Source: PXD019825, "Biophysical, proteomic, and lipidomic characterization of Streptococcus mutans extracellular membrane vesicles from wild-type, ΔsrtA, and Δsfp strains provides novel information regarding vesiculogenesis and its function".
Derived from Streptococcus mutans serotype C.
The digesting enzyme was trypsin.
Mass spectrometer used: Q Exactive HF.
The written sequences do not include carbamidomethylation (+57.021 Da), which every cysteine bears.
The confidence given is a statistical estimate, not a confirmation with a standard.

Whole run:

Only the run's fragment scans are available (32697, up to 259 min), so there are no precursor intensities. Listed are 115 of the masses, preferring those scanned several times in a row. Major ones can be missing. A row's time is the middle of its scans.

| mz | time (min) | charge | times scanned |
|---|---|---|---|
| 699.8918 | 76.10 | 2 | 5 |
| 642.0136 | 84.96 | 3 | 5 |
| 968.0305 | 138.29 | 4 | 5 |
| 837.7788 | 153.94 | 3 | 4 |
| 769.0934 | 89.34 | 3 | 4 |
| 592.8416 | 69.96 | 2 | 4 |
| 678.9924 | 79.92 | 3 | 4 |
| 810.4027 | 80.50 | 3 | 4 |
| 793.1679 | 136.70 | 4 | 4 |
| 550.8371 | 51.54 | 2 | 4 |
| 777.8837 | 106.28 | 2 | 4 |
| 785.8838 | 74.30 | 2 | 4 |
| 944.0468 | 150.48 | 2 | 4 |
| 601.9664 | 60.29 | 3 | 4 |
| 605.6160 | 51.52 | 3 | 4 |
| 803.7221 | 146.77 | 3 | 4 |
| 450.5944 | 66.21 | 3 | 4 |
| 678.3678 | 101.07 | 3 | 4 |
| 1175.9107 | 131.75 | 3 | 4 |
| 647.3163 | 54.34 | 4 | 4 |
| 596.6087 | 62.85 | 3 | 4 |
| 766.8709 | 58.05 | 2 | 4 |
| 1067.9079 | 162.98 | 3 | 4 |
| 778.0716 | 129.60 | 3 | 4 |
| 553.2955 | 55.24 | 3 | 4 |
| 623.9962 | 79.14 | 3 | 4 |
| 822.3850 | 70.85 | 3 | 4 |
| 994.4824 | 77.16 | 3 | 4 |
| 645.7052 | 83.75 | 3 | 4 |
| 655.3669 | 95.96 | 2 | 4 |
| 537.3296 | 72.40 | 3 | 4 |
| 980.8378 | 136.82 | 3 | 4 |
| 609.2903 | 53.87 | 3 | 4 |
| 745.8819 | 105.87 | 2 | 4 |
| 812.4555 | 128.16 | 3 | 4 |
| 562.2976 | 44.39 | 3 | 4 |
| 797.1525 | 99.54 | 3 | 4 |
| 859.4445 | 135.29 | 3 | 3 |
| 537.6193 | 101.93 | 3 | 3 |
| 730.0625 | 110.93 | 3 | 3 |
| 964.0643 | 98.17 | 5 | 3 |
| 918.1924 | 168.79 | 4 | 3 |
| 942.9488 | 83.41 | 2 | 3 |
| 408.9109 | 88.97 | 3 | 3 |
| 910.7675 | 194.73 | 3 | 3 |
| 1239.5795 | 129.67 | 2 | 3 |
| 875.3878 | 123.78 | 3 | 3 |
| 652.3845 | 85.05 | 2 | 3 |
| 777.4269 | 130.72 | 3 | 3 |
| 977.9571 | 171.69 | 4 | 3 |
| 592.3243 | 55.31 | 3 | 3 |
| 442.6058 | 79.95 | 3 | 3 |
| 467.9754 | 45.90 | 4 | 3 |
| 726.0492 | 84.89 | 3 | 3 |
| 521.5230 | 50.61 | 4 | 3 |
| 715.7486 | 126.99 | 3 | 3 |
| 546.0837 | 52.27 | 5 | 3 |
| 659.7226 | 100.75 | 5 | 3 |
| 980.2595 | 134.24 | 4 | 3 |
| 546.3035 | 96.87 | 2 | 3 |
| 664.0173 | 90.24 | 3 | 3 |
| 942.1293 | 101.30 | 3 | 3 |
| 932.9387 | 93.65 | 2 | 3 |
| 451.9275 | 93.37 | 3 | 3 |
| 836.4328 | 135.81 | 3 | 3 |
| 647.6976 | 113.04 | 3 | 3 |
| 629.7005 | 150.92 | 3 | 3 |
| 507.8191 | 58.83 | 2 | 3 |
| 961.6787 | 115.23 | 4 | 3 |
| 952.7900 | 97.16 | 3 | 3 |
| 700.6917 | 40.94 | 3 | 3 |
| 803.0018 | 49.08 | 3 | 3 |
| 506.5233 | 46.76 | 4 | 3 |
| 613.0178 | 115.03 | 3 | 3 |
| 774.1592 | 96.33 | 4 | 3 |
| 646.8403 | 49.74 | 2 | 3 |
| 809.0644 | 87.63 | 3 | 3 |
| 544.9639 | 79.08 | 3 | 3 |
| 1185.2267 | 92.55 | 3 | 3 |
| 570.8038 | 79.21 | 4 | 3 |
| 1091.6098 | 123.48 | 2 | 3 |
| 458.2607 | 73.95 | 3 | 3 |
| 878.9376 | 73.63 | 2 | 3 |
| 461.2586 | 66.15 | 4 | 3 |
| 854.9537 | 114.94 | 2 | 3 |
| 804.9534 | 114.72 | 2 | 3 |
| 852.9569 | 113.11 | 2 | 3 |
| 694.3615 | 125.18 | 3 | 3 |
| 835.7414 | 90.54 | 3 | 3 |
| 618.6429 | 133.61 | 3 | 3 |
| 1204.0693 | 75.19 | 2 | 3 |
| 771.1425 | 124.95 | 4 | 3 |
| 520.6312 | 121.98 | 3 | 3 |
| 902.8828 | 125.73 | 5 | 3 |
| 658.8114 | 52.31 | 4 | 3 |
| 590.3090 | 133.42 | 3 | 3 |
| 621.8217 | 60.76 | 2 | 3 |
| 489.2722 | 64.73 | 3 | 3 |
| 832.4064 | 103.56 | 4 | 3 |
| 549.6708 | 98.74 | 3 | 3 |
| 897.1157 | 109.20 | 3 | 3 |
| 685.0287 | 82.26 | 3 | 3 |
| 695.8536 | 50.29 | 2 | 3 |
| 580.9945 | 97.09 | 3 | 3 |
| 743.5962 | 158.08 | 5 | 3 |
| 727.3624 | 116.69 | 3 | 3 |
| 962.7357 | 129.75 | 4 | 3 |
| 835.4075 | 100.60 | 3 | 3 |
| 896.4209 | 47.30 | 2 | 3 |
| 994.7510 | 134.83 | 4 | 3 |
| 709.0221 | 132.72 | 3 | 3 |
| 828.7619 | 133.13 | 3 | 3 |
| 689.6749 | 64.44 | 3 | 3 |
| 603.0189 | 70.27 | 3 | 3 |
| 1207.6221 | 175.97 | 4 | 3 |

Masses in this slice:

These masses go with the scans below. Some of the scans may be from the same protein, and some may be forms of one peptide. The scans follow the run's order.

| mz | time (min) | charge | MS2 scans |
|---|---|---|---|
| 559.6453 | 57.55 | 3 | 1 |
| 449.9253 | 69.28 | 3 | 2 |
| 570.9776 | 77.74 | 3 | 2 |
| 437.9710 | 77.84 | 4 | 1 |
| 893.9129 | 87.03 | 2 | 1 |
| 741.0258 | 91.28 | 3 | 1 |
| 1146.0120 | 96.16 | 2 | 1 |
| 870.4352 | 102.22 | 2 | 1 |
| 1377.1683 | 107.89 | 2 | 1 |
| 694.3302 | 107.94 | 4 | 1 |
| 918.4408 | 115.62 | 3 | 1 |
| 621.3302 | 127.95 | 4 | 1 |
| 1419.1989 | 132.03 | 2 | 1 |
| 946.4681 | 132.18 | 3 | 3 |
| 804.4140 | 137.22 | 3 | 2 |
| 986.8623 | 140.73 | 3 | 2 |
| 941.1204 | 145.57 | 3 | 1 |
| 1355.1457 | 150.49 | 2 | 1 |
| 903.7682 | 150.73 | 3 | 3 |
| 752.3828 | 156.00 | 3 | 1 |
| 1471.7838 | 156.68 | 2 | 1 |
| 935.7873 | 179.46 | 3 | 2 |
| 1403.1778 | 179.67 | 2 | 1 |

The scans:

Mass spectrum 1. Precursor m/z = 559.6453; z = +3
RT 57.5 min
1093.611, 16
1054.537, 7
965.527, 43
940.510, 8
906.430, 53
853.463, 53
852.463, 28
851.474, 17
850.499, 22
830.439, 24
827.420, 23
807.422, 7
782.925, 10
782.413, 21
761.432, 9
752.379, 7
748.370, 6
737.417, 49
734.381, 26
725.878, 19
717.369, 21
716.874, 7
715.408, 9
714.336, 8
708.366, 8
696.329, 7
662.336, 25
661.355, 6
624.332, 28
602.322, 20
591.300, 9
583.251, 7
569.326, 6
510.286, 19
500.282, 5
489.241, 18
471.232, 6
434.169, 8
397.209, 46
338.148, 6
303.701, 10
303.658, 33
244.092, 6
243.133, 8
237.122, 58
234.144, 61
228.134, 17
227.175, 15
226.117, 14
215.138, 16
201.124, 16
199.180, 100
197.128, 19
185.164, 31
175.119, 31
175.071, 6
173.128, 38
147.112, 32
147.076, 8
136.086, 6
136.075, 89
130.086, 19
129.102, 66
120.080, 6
Ranking:
* IIENNKDILNLYSK | very high
Identified fragments:
129.102	y1-18
130.086	y1-17
136.075	immonium Y
147.112	y1
199.180	a2
215.138	IE-28 internal
227.175	b2
228.134	LN internal
234.144	y2
243.133	IE internal
244.092	EN internal
397.209	y3
510.286	y4
624.332	y5
661.355	y11^2
716.874	y12-18^2
717.369	y12-17^2
725.878	y12^2
737.417	y6
782.413	y13^2
827.420	b7
850.499	y7
940.510	b8
965.527	y8
1093.611	y9

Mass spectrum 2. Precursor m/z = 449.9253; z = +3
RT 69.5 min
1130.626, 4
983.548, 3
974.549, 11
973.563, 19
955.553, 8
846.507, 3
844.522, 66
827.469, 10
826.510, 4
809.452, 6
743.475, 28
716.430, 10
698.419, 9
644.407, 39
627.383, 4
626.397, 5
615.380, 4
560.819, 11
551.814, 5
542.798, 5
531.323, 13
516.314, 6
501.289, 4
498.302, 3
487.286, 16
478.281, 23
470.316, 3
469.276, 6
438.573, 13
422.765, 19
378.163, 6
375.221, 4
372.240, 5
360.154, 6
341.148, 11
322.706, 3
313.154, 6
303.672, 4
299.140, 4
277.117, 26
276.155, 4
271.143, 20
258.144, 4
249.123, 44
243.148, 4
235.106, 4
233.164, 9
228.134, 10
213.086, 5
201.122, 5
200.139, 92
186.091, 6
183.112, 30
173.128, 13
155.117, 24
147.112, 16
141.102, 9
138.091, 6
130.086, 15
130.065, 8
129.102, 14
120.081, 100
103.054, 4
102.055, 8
Ranking:
* NLFETVIRVEK | very high
Identified fragments:
102.055	immonium E
120.081	immonium F
129.102	y1-18
130.086	y1-17
147.112	y1
173.128	TV-28 internal
183.112	TV-18 internal
200.139	a2
201.122	TV internal
228.134	b2
249.123	FE-28 internal
258.144	y2-18
276.155	y2
277.117	FE internal
322.706	y5^2
360.154	FET-18 internal
372.240	y6^2
375.221	y3
378.163	FET internal
422.765	y7^2
498.302	IRVE internal
531.323	y4
551.814	y9-18^2
560.819	y9^2
626.397	y5-18
627.383	y5-17
644.407	y5
743.475	y6
826.510	y7-18
844.522	y7

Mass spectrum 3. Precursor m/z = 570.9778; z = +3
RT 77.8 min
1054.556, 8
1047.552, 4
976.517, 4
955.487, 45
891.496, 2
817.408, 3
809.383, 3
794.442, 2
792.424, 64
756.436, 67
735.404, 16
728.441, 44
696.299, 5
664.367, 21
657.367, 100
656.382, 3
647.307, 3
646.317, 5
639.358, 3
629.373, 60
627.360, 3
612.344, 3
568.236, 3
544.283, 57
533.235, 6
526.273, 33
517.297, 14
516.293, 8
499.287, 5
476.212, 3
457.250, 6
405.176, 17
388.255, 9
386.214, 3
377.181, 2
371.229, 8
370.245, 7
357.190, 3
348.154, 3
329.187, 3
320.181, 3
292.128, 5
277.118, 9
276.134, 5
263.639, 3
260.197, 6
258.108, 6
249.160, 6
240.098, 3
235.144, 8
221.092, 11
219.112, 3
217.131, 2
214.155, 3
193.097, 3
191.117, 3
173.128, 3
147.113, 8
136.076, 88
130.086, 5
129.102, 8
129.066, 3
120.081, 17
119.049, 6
Ranking:
* RGTAASIVYGAFEQIK | very high
Identified fragments:
120.081	immonium F
129.066	GA internal
129.102	y1-18
130.086	y1-17
136.076	immonium Y
147.113	y1
191.117	AF-28 internal
193.097	YG-28 internal
219.112	AF internal
221.092	YG internal
240.098	EQ-18 internal
258.108	EQ internal
260.197	y2
263.639	b6-18^2
276.134	GAF internal
277.118	FE internal
292.128	YGA internal
320.181	b7-18^2
329.187	b7^2
348.154	AFE internal
370.245	y3-18
371.229	y3-17
386.214	b4
388.255	y3
405.176	FEQ internal
457.250	b5
476.212	AFEQ internal
499.287	y4-18
517.297	y4
526.273	b6-18
544.283	b6
629.373	a7
639.358	b7-18
657.367	b7
664.367	y5
728.441	a8
735.404	y6
756.436	b8
792.424	y7
955.487	y8
976.517	b10
1047.552	b11
1054.556	y9

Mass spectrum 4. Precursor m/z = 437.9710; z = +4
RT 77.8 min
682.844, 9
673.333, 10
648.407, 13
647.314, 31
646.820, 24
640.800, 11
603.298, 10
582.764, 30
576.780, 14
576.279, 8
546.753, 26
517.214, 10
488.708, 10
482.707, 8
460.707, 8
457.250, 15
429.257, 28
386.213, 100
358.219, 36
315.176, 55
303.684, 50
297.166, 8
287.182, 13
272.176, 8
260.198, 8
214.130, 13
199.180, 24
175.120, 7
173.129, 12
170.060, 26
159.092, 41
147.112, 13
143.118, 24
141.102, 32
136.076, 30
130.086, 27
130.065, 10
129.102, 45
Compared with scan 3, this peptide measures about 37.94 Da heavier. Recurring here: scan 3's b4, b5, y1 and y2.
Ranking:
* RGTAASIVYGAFEQIK and a calcium ion in place of two protons (+37.947 Da), position not fixed by the fragments | high
Identified fragments:
129.102	y1-18
130.086	y1-17
136.076	immonium Y
147.112	y1
214.130	b2
260.198	y2
287.182	a3
297.166	b3-18
315.176	b3
358.219	a4
386.213	b4
429.257	a5
457.250	b5
488.708	y8-17^2
546.753	y9^2
603.298	y10^2
646.820	y11^2
673.333	y12-18^2

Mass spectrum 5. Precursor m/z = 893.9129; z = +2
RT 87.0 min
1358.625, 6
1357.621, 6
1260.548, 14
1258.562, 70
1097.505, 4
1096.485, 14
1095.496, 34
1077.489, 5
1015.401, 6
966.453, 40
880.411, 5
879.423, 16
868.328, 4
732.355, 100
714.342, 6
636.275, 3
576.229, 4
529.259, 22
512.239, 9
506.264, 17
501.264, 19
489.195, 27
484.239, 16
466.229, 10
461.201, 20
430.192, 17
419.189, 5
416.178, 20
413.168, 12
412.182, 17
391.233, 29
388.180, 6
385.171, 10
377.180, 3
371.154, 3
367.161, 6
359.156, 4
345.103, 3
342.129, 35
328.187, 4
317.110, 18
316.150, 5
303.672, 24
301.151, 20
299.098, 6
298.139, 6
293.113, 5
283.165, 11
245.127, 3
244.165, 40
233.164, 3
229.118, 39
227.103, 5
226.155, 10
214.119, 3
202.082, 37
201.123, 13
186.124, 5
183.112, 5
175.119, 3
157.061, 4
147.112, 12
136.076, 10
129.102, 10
Ranking:
* LDSNVYESFPEDFPK | very high
Identified fragments:
129.102	y1-18
136.076	immonium Y
147.112	y1
186.124	NV-28 internal
201.123	a2
202.082	SN internal
214.119	NV internal
226.155	y2-18
227.103	PE internal
229.118	b2
244.165	y2
245.127	FP internal
293.113	YE internal
298.139	b3-18
299.098	DSN-18 internal
301.151	SNV internal
316.150	b3
317.110	DSN internal
342.129	PED internal
377.180	NVY internal
391.233	y3
412.182	b4-18
413.168	b4-17
416.178	DSNV internal
430.192	b4
461.201	ESFP internal
489.195	FPED internal
501.264	a5
506.264	y4
512.239	b5-17
529.259	b5
714.342	y6-18
732.355	y6
879.423	y7
966.453	y8
1077.489	y9-18
1095.496	y9
1258.562	y10
1357.621	y11
1358.625	y11 isotope

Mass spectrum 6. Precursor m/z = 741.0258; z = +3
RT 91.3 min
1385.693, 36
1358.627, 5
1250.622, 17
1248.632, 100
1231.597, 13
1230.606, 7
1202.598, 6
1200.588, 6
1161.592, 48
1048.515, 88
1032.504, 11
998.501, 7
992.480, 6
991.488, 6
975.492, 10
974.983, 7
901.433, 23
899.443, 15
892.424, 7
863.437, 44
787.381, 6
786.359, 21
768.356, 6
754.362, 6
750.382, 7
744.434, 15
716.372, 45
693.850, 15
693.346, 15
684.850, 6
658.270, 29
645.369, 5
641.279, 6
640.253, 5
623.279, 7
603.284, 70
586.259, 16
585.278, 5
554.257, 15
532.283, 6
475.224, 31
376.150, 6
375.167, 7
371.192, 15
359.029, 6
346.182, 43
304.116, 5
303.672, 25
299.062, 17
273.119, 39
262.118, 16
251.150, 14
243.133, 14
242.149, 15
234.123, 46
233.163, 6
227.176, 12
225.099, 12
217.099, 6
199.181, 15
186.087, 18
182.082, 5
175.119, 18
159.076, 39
Ranking:
* SANFSTDLHSLGQFIQEGNR | very high
Identified fragments:
159.076	b2
175.119	y1
186.087	AN internal
225.099	HS internal
234.123	NF-28 internal
242.149	IQ internal
251.150	LH internal
262.118	NF internal
273.119	b3
304.116	STD internal
346.182	y3
371.192	IQE internal
475.224	y4
585.278	y5-18
586.259	y5-17
603.284	y5
693.346	y12^2
693.850	y12^2 isotope
716.372	y6
863.437	y7
892.424	y16-18^2
901.433	y16^2
974.983	y17^2
975.492	y17^2 isotope
991.488	y8
1048.515	y9
1161.592	y10
1230.606	y11-18
1231.597	y11-17
1248.632	y11
1358.627	b13
1385.693	y12

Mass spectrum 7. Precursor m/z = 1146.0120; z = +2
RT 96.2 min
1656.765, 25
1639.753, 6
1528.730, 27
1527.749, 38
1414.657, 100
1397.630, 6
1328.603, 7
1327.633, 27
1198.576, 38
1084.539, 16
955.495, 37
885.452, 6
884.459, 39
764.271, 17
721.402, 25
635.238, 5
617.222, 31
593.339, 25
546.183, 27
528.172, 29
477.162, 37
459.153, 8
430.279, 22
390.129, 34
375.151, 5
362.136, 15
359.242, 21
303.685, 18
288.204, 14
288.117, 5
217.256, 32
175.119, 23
Ranking:
* (pyro)-QDYSSAELSENEAYQYAAIR | very high
Identified fragments:
175.119	y1
288.117	SAE internal
288.204	y2
359.242	y3
362.136	a3
375.151	SSAE internal
390.129	b3
430.279	y4
459.153	b4-18
477.162	b4
546.183	b5-18
593.339	y5
617.222	b6-18
635.238	b6
721.402	y6
764.271	b7
884.459	y7
955.495	y8
1084.539	y9
1198.576	y10
1327.633	y11
1397.630	y12-17
1414.657	y12
1527.749	y13
1639.753	y14-17
1656.765	y14

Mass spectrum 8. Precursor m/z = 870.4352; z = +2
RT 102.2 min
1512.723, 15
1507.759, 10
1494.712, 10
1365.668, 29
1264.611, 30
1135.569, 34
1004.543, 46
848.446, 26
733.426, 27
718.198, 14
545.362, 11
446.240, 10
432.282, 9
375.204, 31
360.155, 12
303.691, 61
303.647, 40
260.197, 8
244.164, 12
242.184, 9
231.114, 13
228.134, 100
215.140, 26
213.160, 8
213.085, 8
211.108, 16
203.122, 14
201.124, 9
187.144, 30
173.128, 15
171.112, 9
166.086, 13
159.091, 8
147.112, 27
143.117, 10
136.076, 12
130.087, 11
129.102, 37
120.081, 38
Ranking:
* VQFTEMGVDGMLTAIK | very high
Identified fragments:
120.081	immonium F
129.102	y1-18
130.087	y1-17
147.112	y1
187.144	LT-28 internal
211.108	b2-17
215.140	LT internal
228.134	b2
242.184	y2-18
260.197	y2
375.204	b3
432.282	y4
545.362	y5
733.426	y7
848.446	y8
1004.543	y10
1135.569	y11
1264.611	y12
1365.668	y13
1494.712	y14-18
1512.723	y14

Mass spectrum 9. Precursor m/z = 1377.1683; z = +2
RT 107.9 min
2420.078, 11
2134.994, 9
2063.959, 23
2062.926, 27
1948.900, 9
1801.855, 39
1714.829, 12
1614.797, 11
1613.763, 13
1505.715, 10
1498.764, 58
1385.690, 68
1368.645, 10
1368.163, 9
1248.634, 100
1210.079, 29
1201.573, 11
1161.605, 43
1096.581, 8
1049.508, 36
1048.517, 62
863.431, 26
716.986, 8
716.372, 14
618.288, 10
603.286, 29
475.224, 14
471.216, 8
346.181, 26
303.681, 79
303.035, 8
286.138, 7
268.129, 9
Ranking:
* GIYPTSANFSTDLHSLGQFIQEGNR at M+1 | high
Identified fragments:
268.129	PTS-18 internal
286.138	PTS internal
346.181	y3
471.216	PTSAN internal
475.224	y4
603.286	y5
618.288	PTSANF internal
716.372	y6
863.431	y7
1048.517	y9
1161.605	y10
1201.573	y22-17^2
1210.079	y22^2
1248.634	y11
1368.163	precursor-17^2
1368.645	y12-17
1385.690	y12
1498.764	y13
1714.829	y15
1801.855	y16

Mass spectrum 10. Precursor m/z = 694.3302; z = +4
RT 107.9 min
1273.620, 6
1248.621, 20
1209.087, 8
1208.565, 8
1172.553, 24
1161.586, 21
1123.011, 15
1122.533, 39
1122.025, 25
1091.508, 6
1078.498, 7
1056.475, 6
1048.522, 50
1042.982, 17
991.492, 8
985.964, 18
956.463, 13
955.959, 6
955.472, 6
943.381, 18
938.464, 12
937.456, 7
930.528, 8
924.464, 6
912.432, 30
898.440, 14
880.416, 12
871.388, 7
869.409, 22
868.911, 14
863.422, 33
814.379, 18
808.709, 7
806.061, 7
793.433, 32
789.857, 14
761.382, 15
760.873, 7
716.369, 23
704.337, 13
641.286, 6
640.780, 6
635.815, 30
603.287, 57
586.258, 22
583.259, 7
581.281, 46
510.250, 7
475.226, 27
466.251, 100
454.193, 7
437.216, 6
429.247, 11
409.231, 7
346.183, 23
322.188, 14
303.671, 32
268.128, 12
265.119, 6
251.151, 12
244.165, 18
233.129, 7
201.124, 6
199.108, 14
Ranking: no confident match

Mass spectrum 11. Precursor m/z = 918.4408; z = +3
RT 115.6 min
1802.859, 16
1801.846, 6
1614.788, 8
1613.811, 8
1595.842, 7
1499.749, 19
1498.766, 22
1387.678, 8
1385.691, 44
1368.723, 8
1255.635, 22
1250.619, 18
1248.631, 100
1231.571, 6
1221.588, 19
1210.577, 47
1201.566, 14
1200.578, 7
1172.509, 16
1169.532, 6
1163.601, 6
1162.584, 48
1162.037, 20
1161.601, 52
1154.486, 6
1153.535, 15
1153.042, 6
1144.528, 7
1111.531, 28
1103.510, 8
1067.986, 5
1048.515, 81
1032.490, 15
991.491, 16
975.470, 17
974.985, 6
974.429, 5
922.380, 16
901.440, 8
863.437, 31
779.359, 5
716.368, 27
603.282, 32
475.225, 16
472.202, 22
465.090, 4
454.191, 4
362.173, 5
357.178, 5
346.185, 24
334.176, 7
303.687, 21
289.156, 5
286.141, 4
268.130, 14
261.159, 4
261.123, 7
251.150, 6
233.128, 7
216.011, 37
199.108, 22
Compared with scan 6, this peptide measures about 532.24 Da heavier. The peaks in common include scan 6's y7, y8, y9, y10, y11, y12, y16^2 and y17^2.
Ranking:
* GIYPTSAN(deam)FSTDLHSLGQFIQEGNR | moderate
Identified fragments:
199.108	PT internal
233.128	YP-28 internal
251.150	LH internal
261.123	YP internal
261.159	FI internal
268.130	PTS-18 internal
286.141	PTS internal
334.176	b3
346.185	y3
357.178	PTSA internal
362.173	YPT internal
472.202	PTSAN(deam) internal
475.225	y4
603.282	y5
716.368	y6
863.437	y7
901.440	y16^2
974.985	y17^2
991.491	y8
1032.490	y18^2
1048.515	y9
1111.531	y20^2
1153.042	y21-18^2
1153.535	y21-17^2
1161.601	y10
1162.037	y21^2
1201.566	y22-18^2
1210.577	y22^2
1248.631	y11
1385.691	y12
1498.766	y13
1613.811	y14

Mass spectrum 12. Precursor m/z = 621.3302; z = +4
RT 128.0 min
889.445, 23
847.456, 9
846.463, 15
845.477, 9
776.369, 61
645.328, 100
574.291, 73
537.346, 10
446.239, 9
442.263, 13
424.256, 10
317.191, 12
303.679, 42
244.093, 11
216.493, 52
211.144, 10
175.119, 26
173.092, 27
Ranking:
* TAVGLLPIAASGADLDQLMAGAEAAR | high
Identified fragments:
173.092	b2
175.119	y1
211.144	LP internal
244.093	DQ internal
317.191	y3
424.256	b5-18
442.263	b5
446.239	y4
574.291	y6
645.328	y7
776.369	y8
889.445	y9

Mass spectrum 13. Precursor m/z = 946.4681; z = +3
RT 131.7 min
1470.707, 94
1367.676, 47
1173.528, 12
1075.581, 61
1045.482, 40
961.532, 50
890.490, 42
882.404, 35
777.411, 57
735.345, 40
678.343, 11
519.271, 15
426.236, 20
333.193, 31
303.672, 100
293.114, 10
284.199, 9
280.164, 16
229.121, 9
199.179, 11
Ranking:
* KGYVTEVLANYEPSLQYFSEWWK | very high
Identified fragments:
293.114	YE internal
333.193	y2
426.236	PSLQ internal
519.271	y3
678.343	b6
735.345	y5
777.411	b7
882.404	y6
890.490	b8
961.532	b9
1045.482	y7
1075.581	b10
1173.528	y8
1367.676	b12
1470.707	y11

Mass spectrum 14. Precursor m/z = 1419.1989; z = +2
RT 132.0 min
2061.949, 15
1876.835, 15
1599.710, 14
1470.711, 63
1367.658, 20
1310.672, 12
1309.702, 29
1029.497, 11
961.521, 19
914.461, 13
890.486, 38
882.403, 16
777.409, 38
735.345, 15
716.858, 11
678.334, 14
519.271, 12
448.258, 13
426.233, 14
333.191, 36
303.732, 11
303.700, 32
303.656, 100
The same neutral mass as scan 13, at another charge and at about the same time. Shared peaks include scan 13's b8, b9, b12, y2, y3, y5, y6 and y11.
Ranking:
* KGYVTEVLANYEPSLQYFSEWWK | high
Identified fragments:
333.191	y2
426.233	PSLQ internal
448.258	b4
519.271	y3
678.334	b6
735.345	y5
777.409	b7
882.403	y6
890.486	b8
961.521	b9
1367.658	b12
1470.711	y11
1599.710	y12
1876.835	y14

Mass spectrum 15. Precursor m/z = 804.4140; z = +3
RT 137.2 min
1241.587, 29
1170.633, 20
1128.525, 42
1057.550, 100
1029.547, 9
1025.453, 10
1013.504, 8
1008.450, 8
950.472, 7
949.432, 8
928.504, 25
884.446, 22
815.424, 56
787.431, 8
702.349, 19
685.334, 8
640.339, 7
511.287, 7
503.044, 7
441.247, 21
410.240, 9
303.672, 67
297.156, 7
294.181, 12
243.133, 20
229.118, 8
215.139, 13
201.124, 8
Ranking:
* REISESILEILDENSEIFFK | very high
Identified fragments:
201.124	IS internal
215.139	EI-28 internal
229.118	LD internal
243.133	EI internal
294.181	y2
441.247	y3
702.349	b6
787.431	a7
815.424	b7
884.446	y7
928.504	b8
1013.504	y8
1057.550	b9
1128.525	y9
1170.633	b10
1241.587	y10

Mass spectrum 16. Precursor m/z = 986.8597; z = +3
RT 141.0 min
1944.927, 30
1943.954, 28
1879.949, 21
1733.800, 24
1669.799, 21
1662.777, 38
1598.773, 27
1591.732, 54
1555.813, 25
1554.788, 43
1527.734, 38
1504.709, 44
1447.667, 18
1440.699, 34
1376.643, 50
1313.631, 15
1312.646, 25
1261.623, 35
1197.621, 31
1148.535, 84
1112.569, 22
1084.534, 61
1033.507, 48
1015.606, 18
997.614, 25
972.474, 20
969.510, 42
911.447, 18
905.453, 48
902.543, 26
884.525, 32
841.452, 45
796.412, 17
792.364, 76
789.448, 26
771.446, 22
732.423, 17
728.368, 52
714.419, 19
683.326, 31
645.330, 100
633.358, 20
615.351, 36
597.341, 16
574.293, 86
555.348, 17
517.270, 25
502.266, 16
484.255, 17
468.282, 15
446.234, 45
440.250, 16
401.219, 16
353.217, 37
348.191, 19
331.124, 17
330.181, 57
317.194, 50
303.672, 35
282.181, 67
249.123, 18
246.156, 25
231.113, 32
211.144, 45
Against scan 12, this peptide measures about 476.27 Da heavier. Shared peaks include scan 12's y3, y4, y6 and y7.
Ranking:
* FTVLTAVGLLPIAASGADLDQLM(ox)AGAEAAR | very high
Identified fragments:
211.144	LP internal
231.113	b2-18
246.156	y2
249.123	b2
282.181	PIA internal
317.194	y3
330.181	b3-18
331.124	SGAD internal
348.191	b3
353.217	PIAA internal
440.250	PIAAS internal
446.234	y4
517.270	y5
574.293	y6
615.351	b6-18
633.358	b6
645.330	y7
714.419	b7-18
728.368	y8-64
732.423	b7
771.446	b8-18
789.448	b8
792.364	y8
841.452	y9-64
884.525	b9-18
902.543	b9
905.453	y9
969.510	y10-64
972.474	y20^2
997.614	b10-18
1015.606	b10
1033.507	y10
1084.534	y11-64
1148.535	y11
1197.621	y12-64
1261.623	y12
1312.646	y13-64
1376.643	y13
1440.699	y15-64
1447.667	y14
1504.709	y15
1527.734	y16-64
1591.732	y16
1598.773	y17-64
1662.777	y17
1733.800	y18
1879.949	y20-64
1943.954	y20

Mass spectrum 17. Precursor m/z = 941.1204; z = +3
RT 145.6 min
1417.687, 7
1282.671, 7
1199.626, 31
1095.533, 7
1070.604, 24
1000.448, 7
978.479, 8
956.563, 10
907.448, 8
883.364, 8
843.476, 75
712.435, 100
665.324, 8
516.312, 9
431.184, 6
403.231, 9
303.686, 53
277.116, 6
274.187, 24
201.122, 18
Ranking:
* EATGNDALEVFEQAM(ox)ENIMPVLEVR | high
Identified fragments:
274.187	y2
277.116	FE internal
403.231	y3
516.312	y4
665.324	y11-17^2
712.435	y6
843.476	y7
883.364	b9-18
956.563	y8
1000.448	b10
1070.604	y9
1199.626	y10

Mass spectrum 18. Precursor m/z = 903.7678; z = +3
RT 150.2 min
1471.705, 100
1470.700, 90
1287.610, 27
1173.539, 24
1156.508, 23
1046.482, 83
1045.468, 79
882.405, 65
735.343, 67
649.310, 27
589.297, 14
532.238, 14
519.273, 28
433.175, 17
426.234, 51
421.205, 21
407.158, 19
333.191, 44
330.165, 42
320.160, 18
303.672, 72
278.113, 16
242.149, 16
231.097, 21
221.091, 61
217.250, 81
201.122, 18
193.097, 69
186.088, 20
Compared with scan 13, this peptide measures about 128.10 Da lighter. Recurring here: that scan's y2, y3, y5, y6, y7, y8 and y11. Shifted by that mass: scan 13's b7 to 649.310 (b6 here).
Ranking:
* GYVTEVLANYEPSLQYFSEWWK | very high
Identified fragments:
186.088	AN internal
193.097	a2
201.122	VT internal
221.091	b2
231.097	TE internal
242.149	LQ internal
278.113	NY internal
320.160	b3
330.165	VTE internal
333.191	y2
421.205	b4
426.234	PSLQ internal
519.273	y3
532.238	b5-18
589.297	PSLQY internal
649.310	b6
735.343	y5
882.405	y6
1045.468	y7
1156.508	y8-17
1173.539	y8
1470.700	y11
1471.705	y11 isotope

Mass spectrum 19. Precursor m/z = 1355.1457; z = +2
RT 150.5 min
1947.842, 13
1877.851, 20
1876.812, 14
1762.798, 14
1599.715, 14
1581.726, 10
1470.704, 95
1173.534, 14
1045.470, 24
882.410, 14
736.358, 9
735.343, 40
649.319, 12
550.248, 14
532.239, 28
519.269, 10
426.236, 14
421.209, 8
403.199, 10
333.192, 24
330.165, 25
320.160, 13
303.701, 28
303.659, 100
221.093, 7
The same neutral mass as scan 18, at another charge and at about the same time. Shared peaks include that scan's b6, y2, y3, y5, y6, y7, y8 and y11.
Ranking:
* GYVTEVLANYEPSLQYFSEWWK | very high
Identified fragments:
221.093	b2
320.160	b3
330.165	VTE internal
333.192	y2
403.199	b4-18
421.209	b4
426.236	PSLQ internal
519.269	y3
532.239	b5-18
550.248	b5
649.319	b6
735.343	y5
882.410	y6
1045.470	y7
1173.534	y8
1470.704	y11
1581.726	y12-18
1762.798	y13

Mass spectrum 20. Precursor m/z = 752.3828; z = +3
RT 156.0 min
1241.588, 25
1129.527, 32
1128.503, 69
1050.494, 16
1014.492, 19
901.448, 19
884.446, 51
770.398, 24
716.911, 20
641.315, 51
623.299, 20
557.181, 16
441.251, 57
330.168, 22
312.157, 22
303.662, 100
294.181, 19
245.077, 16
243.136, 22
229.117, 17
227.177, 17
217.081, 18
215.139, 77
Relative to scan 15, the neutral mass is about 156.09 Da lighter. The peaks in common include that scan's y2, y3, y7, y9 and y10. Shifted by that mass: that scan's b9 to 901.448 (b8 here).
Ranking:
* EISESILEILDENSEIFFK | very high
Identified fragments:
215.139	a2
217.081	SE internal
229.117	LD internal
243.136	b2
245.077	DE internal
294.181	y2
312.157	b3-18
330.168	b3
441.251	y3
641.315	b6-18
770.398	y6
884.446	y7
901.448	b8
1128.503	y9
1241.588	y10

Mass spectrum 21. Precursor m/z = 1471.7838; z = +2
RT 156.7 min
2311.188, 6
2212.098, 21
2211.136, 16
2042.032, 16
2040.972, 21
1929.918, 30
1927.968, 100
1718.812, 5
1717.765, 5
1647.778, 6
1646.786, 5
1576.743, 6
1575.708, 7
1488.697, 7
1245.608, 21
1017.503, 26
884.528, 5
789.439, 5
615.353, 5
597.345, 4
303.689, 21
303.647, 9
Compared with scan 16, the neutral mass is about 16.00 Da lighter. Shared peaks include scan 16's b8. Shifted by that mass: scan 16's y10 to 1017.503, y12 to 1245.608, y15 to 1488.697, y16 to 1575.708, y17 to 1646.786.
Ranking:
* FTVLTAVGLLPIAASGADLDQLMAGAEAAR | low
Identified fragments:
615.353	b6-18
789.439	b8
884.528	b9-18
1017.503	y10
1245.608	y12
1488.697	y15
1575.708	y16
1646.786	y17
1647.778	y17 isotope
1927.968	y20
2211.136	y23

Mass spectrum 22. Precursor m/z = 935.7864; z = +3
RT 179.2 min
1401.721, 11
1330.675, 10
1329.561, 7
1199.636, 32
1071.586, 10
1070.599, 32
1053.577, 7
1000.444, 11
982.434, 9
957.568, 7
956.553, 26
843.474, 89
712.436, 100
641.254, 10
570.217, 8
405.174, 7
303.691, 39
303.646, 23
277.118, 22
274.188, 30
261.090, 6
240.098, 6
Relative to scan 17, the neutral mass is about 16.00 Da lighter. The peaks in common include that scan's b10, y2, y6, y7, y8, y9 and y10.
Ranking:
* EATGNDALEVFEQAMENIMPVLEVR | high
Identified fragments:
261.090	ME internal
274.188	y2
277.118	FE internal
405.174	FEQ internal
570.217	b6-18
641.254	b7-18
712.436	y6
843.474	y7
956.553	y8
982.434	b10-18
1000.444	b10
1053.577	y9-17
1070.599	y9
1199.636	y10
1330.675	y11
1401.721	y12

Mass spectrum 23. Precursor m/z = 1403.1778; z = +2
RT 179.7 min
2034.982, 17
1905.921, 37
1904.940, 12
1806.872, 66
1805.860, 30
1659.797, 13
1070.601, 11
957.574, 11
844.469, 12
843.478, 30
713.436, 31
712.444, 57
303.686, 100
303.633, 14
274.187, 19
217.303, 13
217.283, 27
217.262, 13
Same neutral mass as scan 22, at another charge and at about the same time. Shared peaks include scan 22's y2, y6, y7 and y9.
Ranking:
* EATGNDALEVFEQAMENIMPVLEVR | high
Identified fragments:
274.187	y2
712.444	y6
843.478	y7
1070.601	y9
1805.860	y15
1806.872	y15 isotope
1904.940	y16

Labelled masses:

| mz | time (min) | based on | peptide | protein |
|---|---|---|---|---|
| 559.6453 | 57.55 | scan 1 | IIENNKDILNLYSK | SMEK domain-containing protein (Q8DSK8) |
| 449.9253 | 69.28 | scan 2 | NLFETVIRVEK | pgi |
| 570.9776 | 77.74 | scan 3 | RGTAASIVYGAFEQIK | rpsG |
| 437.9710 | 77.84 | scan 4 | RGTAASIVYGAFEQIK, carrying a calcium ion in place of two protons (+37.947 Da) at an undetermined site | rpsG |
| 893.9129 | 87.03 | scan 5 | LDSNVYESFPEDFPK | SMEK domain-containing protein (Q8DSK8) |
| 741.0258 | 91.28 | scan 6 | SANFSTDLHSLGQFIQEGNR | pgi |
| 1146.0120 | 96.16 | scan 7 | (pyro)-QDYSSAELSENEAYQYAAIR | pgi |
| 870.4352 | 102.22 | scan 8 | VQFTEMGVDGMLTAIK | Transporter substrate-binding domain-containing protein (A0AAX1K3N5) |
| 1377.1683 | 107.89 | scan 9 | GIYPTSANFSTDLHSLGQFIQEGNR at M+1 | pgi |
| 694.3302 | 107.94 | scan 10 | unknown | - |
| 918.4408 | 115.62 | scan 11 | GIYPTSAN(deam)FSTDLHSLGQFIQEGNR (uncertain) | pgi, if the peptide is right |
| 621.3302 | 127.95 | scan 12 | TAVGLLPIAASGADLDQLMAGAEAAR | pgi |
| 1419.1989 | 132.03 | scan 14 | KGYVTEVLANYEPSLQYFSEWWK | pgi |
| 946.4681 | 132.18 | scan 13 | KGYVTEVLANYEPSLQYFSEWWK | pgi |
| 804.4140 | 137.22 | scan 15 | REISESILEILDENSEIFFK | SMEK domain-containing protein (Q8DSK8) |
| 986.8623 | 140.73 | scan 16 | FTVLTAVGLLPIAASGADLDQLM(ox)AGAEAAR | pgi |
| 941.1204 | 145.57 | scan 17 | EATGNDALEVFEQAM(ox)ENIMPVLEVR | rpsG |
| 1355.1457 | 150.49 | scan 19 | GYVTEVLANYEPSLQYFSEWWK | pgi |
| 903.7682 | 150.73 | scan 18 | GYVTEVLANYEPSLQYFSEWWK | pgi |
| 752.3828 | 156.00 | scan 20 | EISESILEILDENSEIFFK | SMEK domain-containing protein (Q8DSK8) |
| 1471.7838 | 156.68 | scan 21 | FTVLTAVGLLPIAASGADLDQLMAGAEAAR (uncertain) | pgi, if the peptide is right |
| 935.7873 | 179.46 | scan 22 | EATGNDALEVFEQAMENIMPVLEVR | rpsG |
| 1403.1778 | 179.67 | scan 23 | EATGNDALEVFEQAMENIMPVLEVR | rpsG |

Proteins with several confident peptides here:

- Scans 1, 5, 15 and 20: 4 peptides of SMEK domain-containing protein (SMU_1773c, Q8DSK8). These scans cover residues 191-210, 238-251 and 282-296 of its 311 residues.
- Scans 2, 6, 7, 9, 12, 13, 14, 16, 18 and 19: 8 peptides of Glucose-6-phosphate isomerase (pgi, Q9X670). These scans cover residues 209-258, 264-286 and 299-334 of its 449 residues. Scans 11 and 21 may belong here too.
- Scans 3, 4, 17, 22 and 23: 2 peptides of Small ribosomal subunit protein uS7 (rpsG, Q8DVV5). These scans cover residues 36-76 of its 156 residues.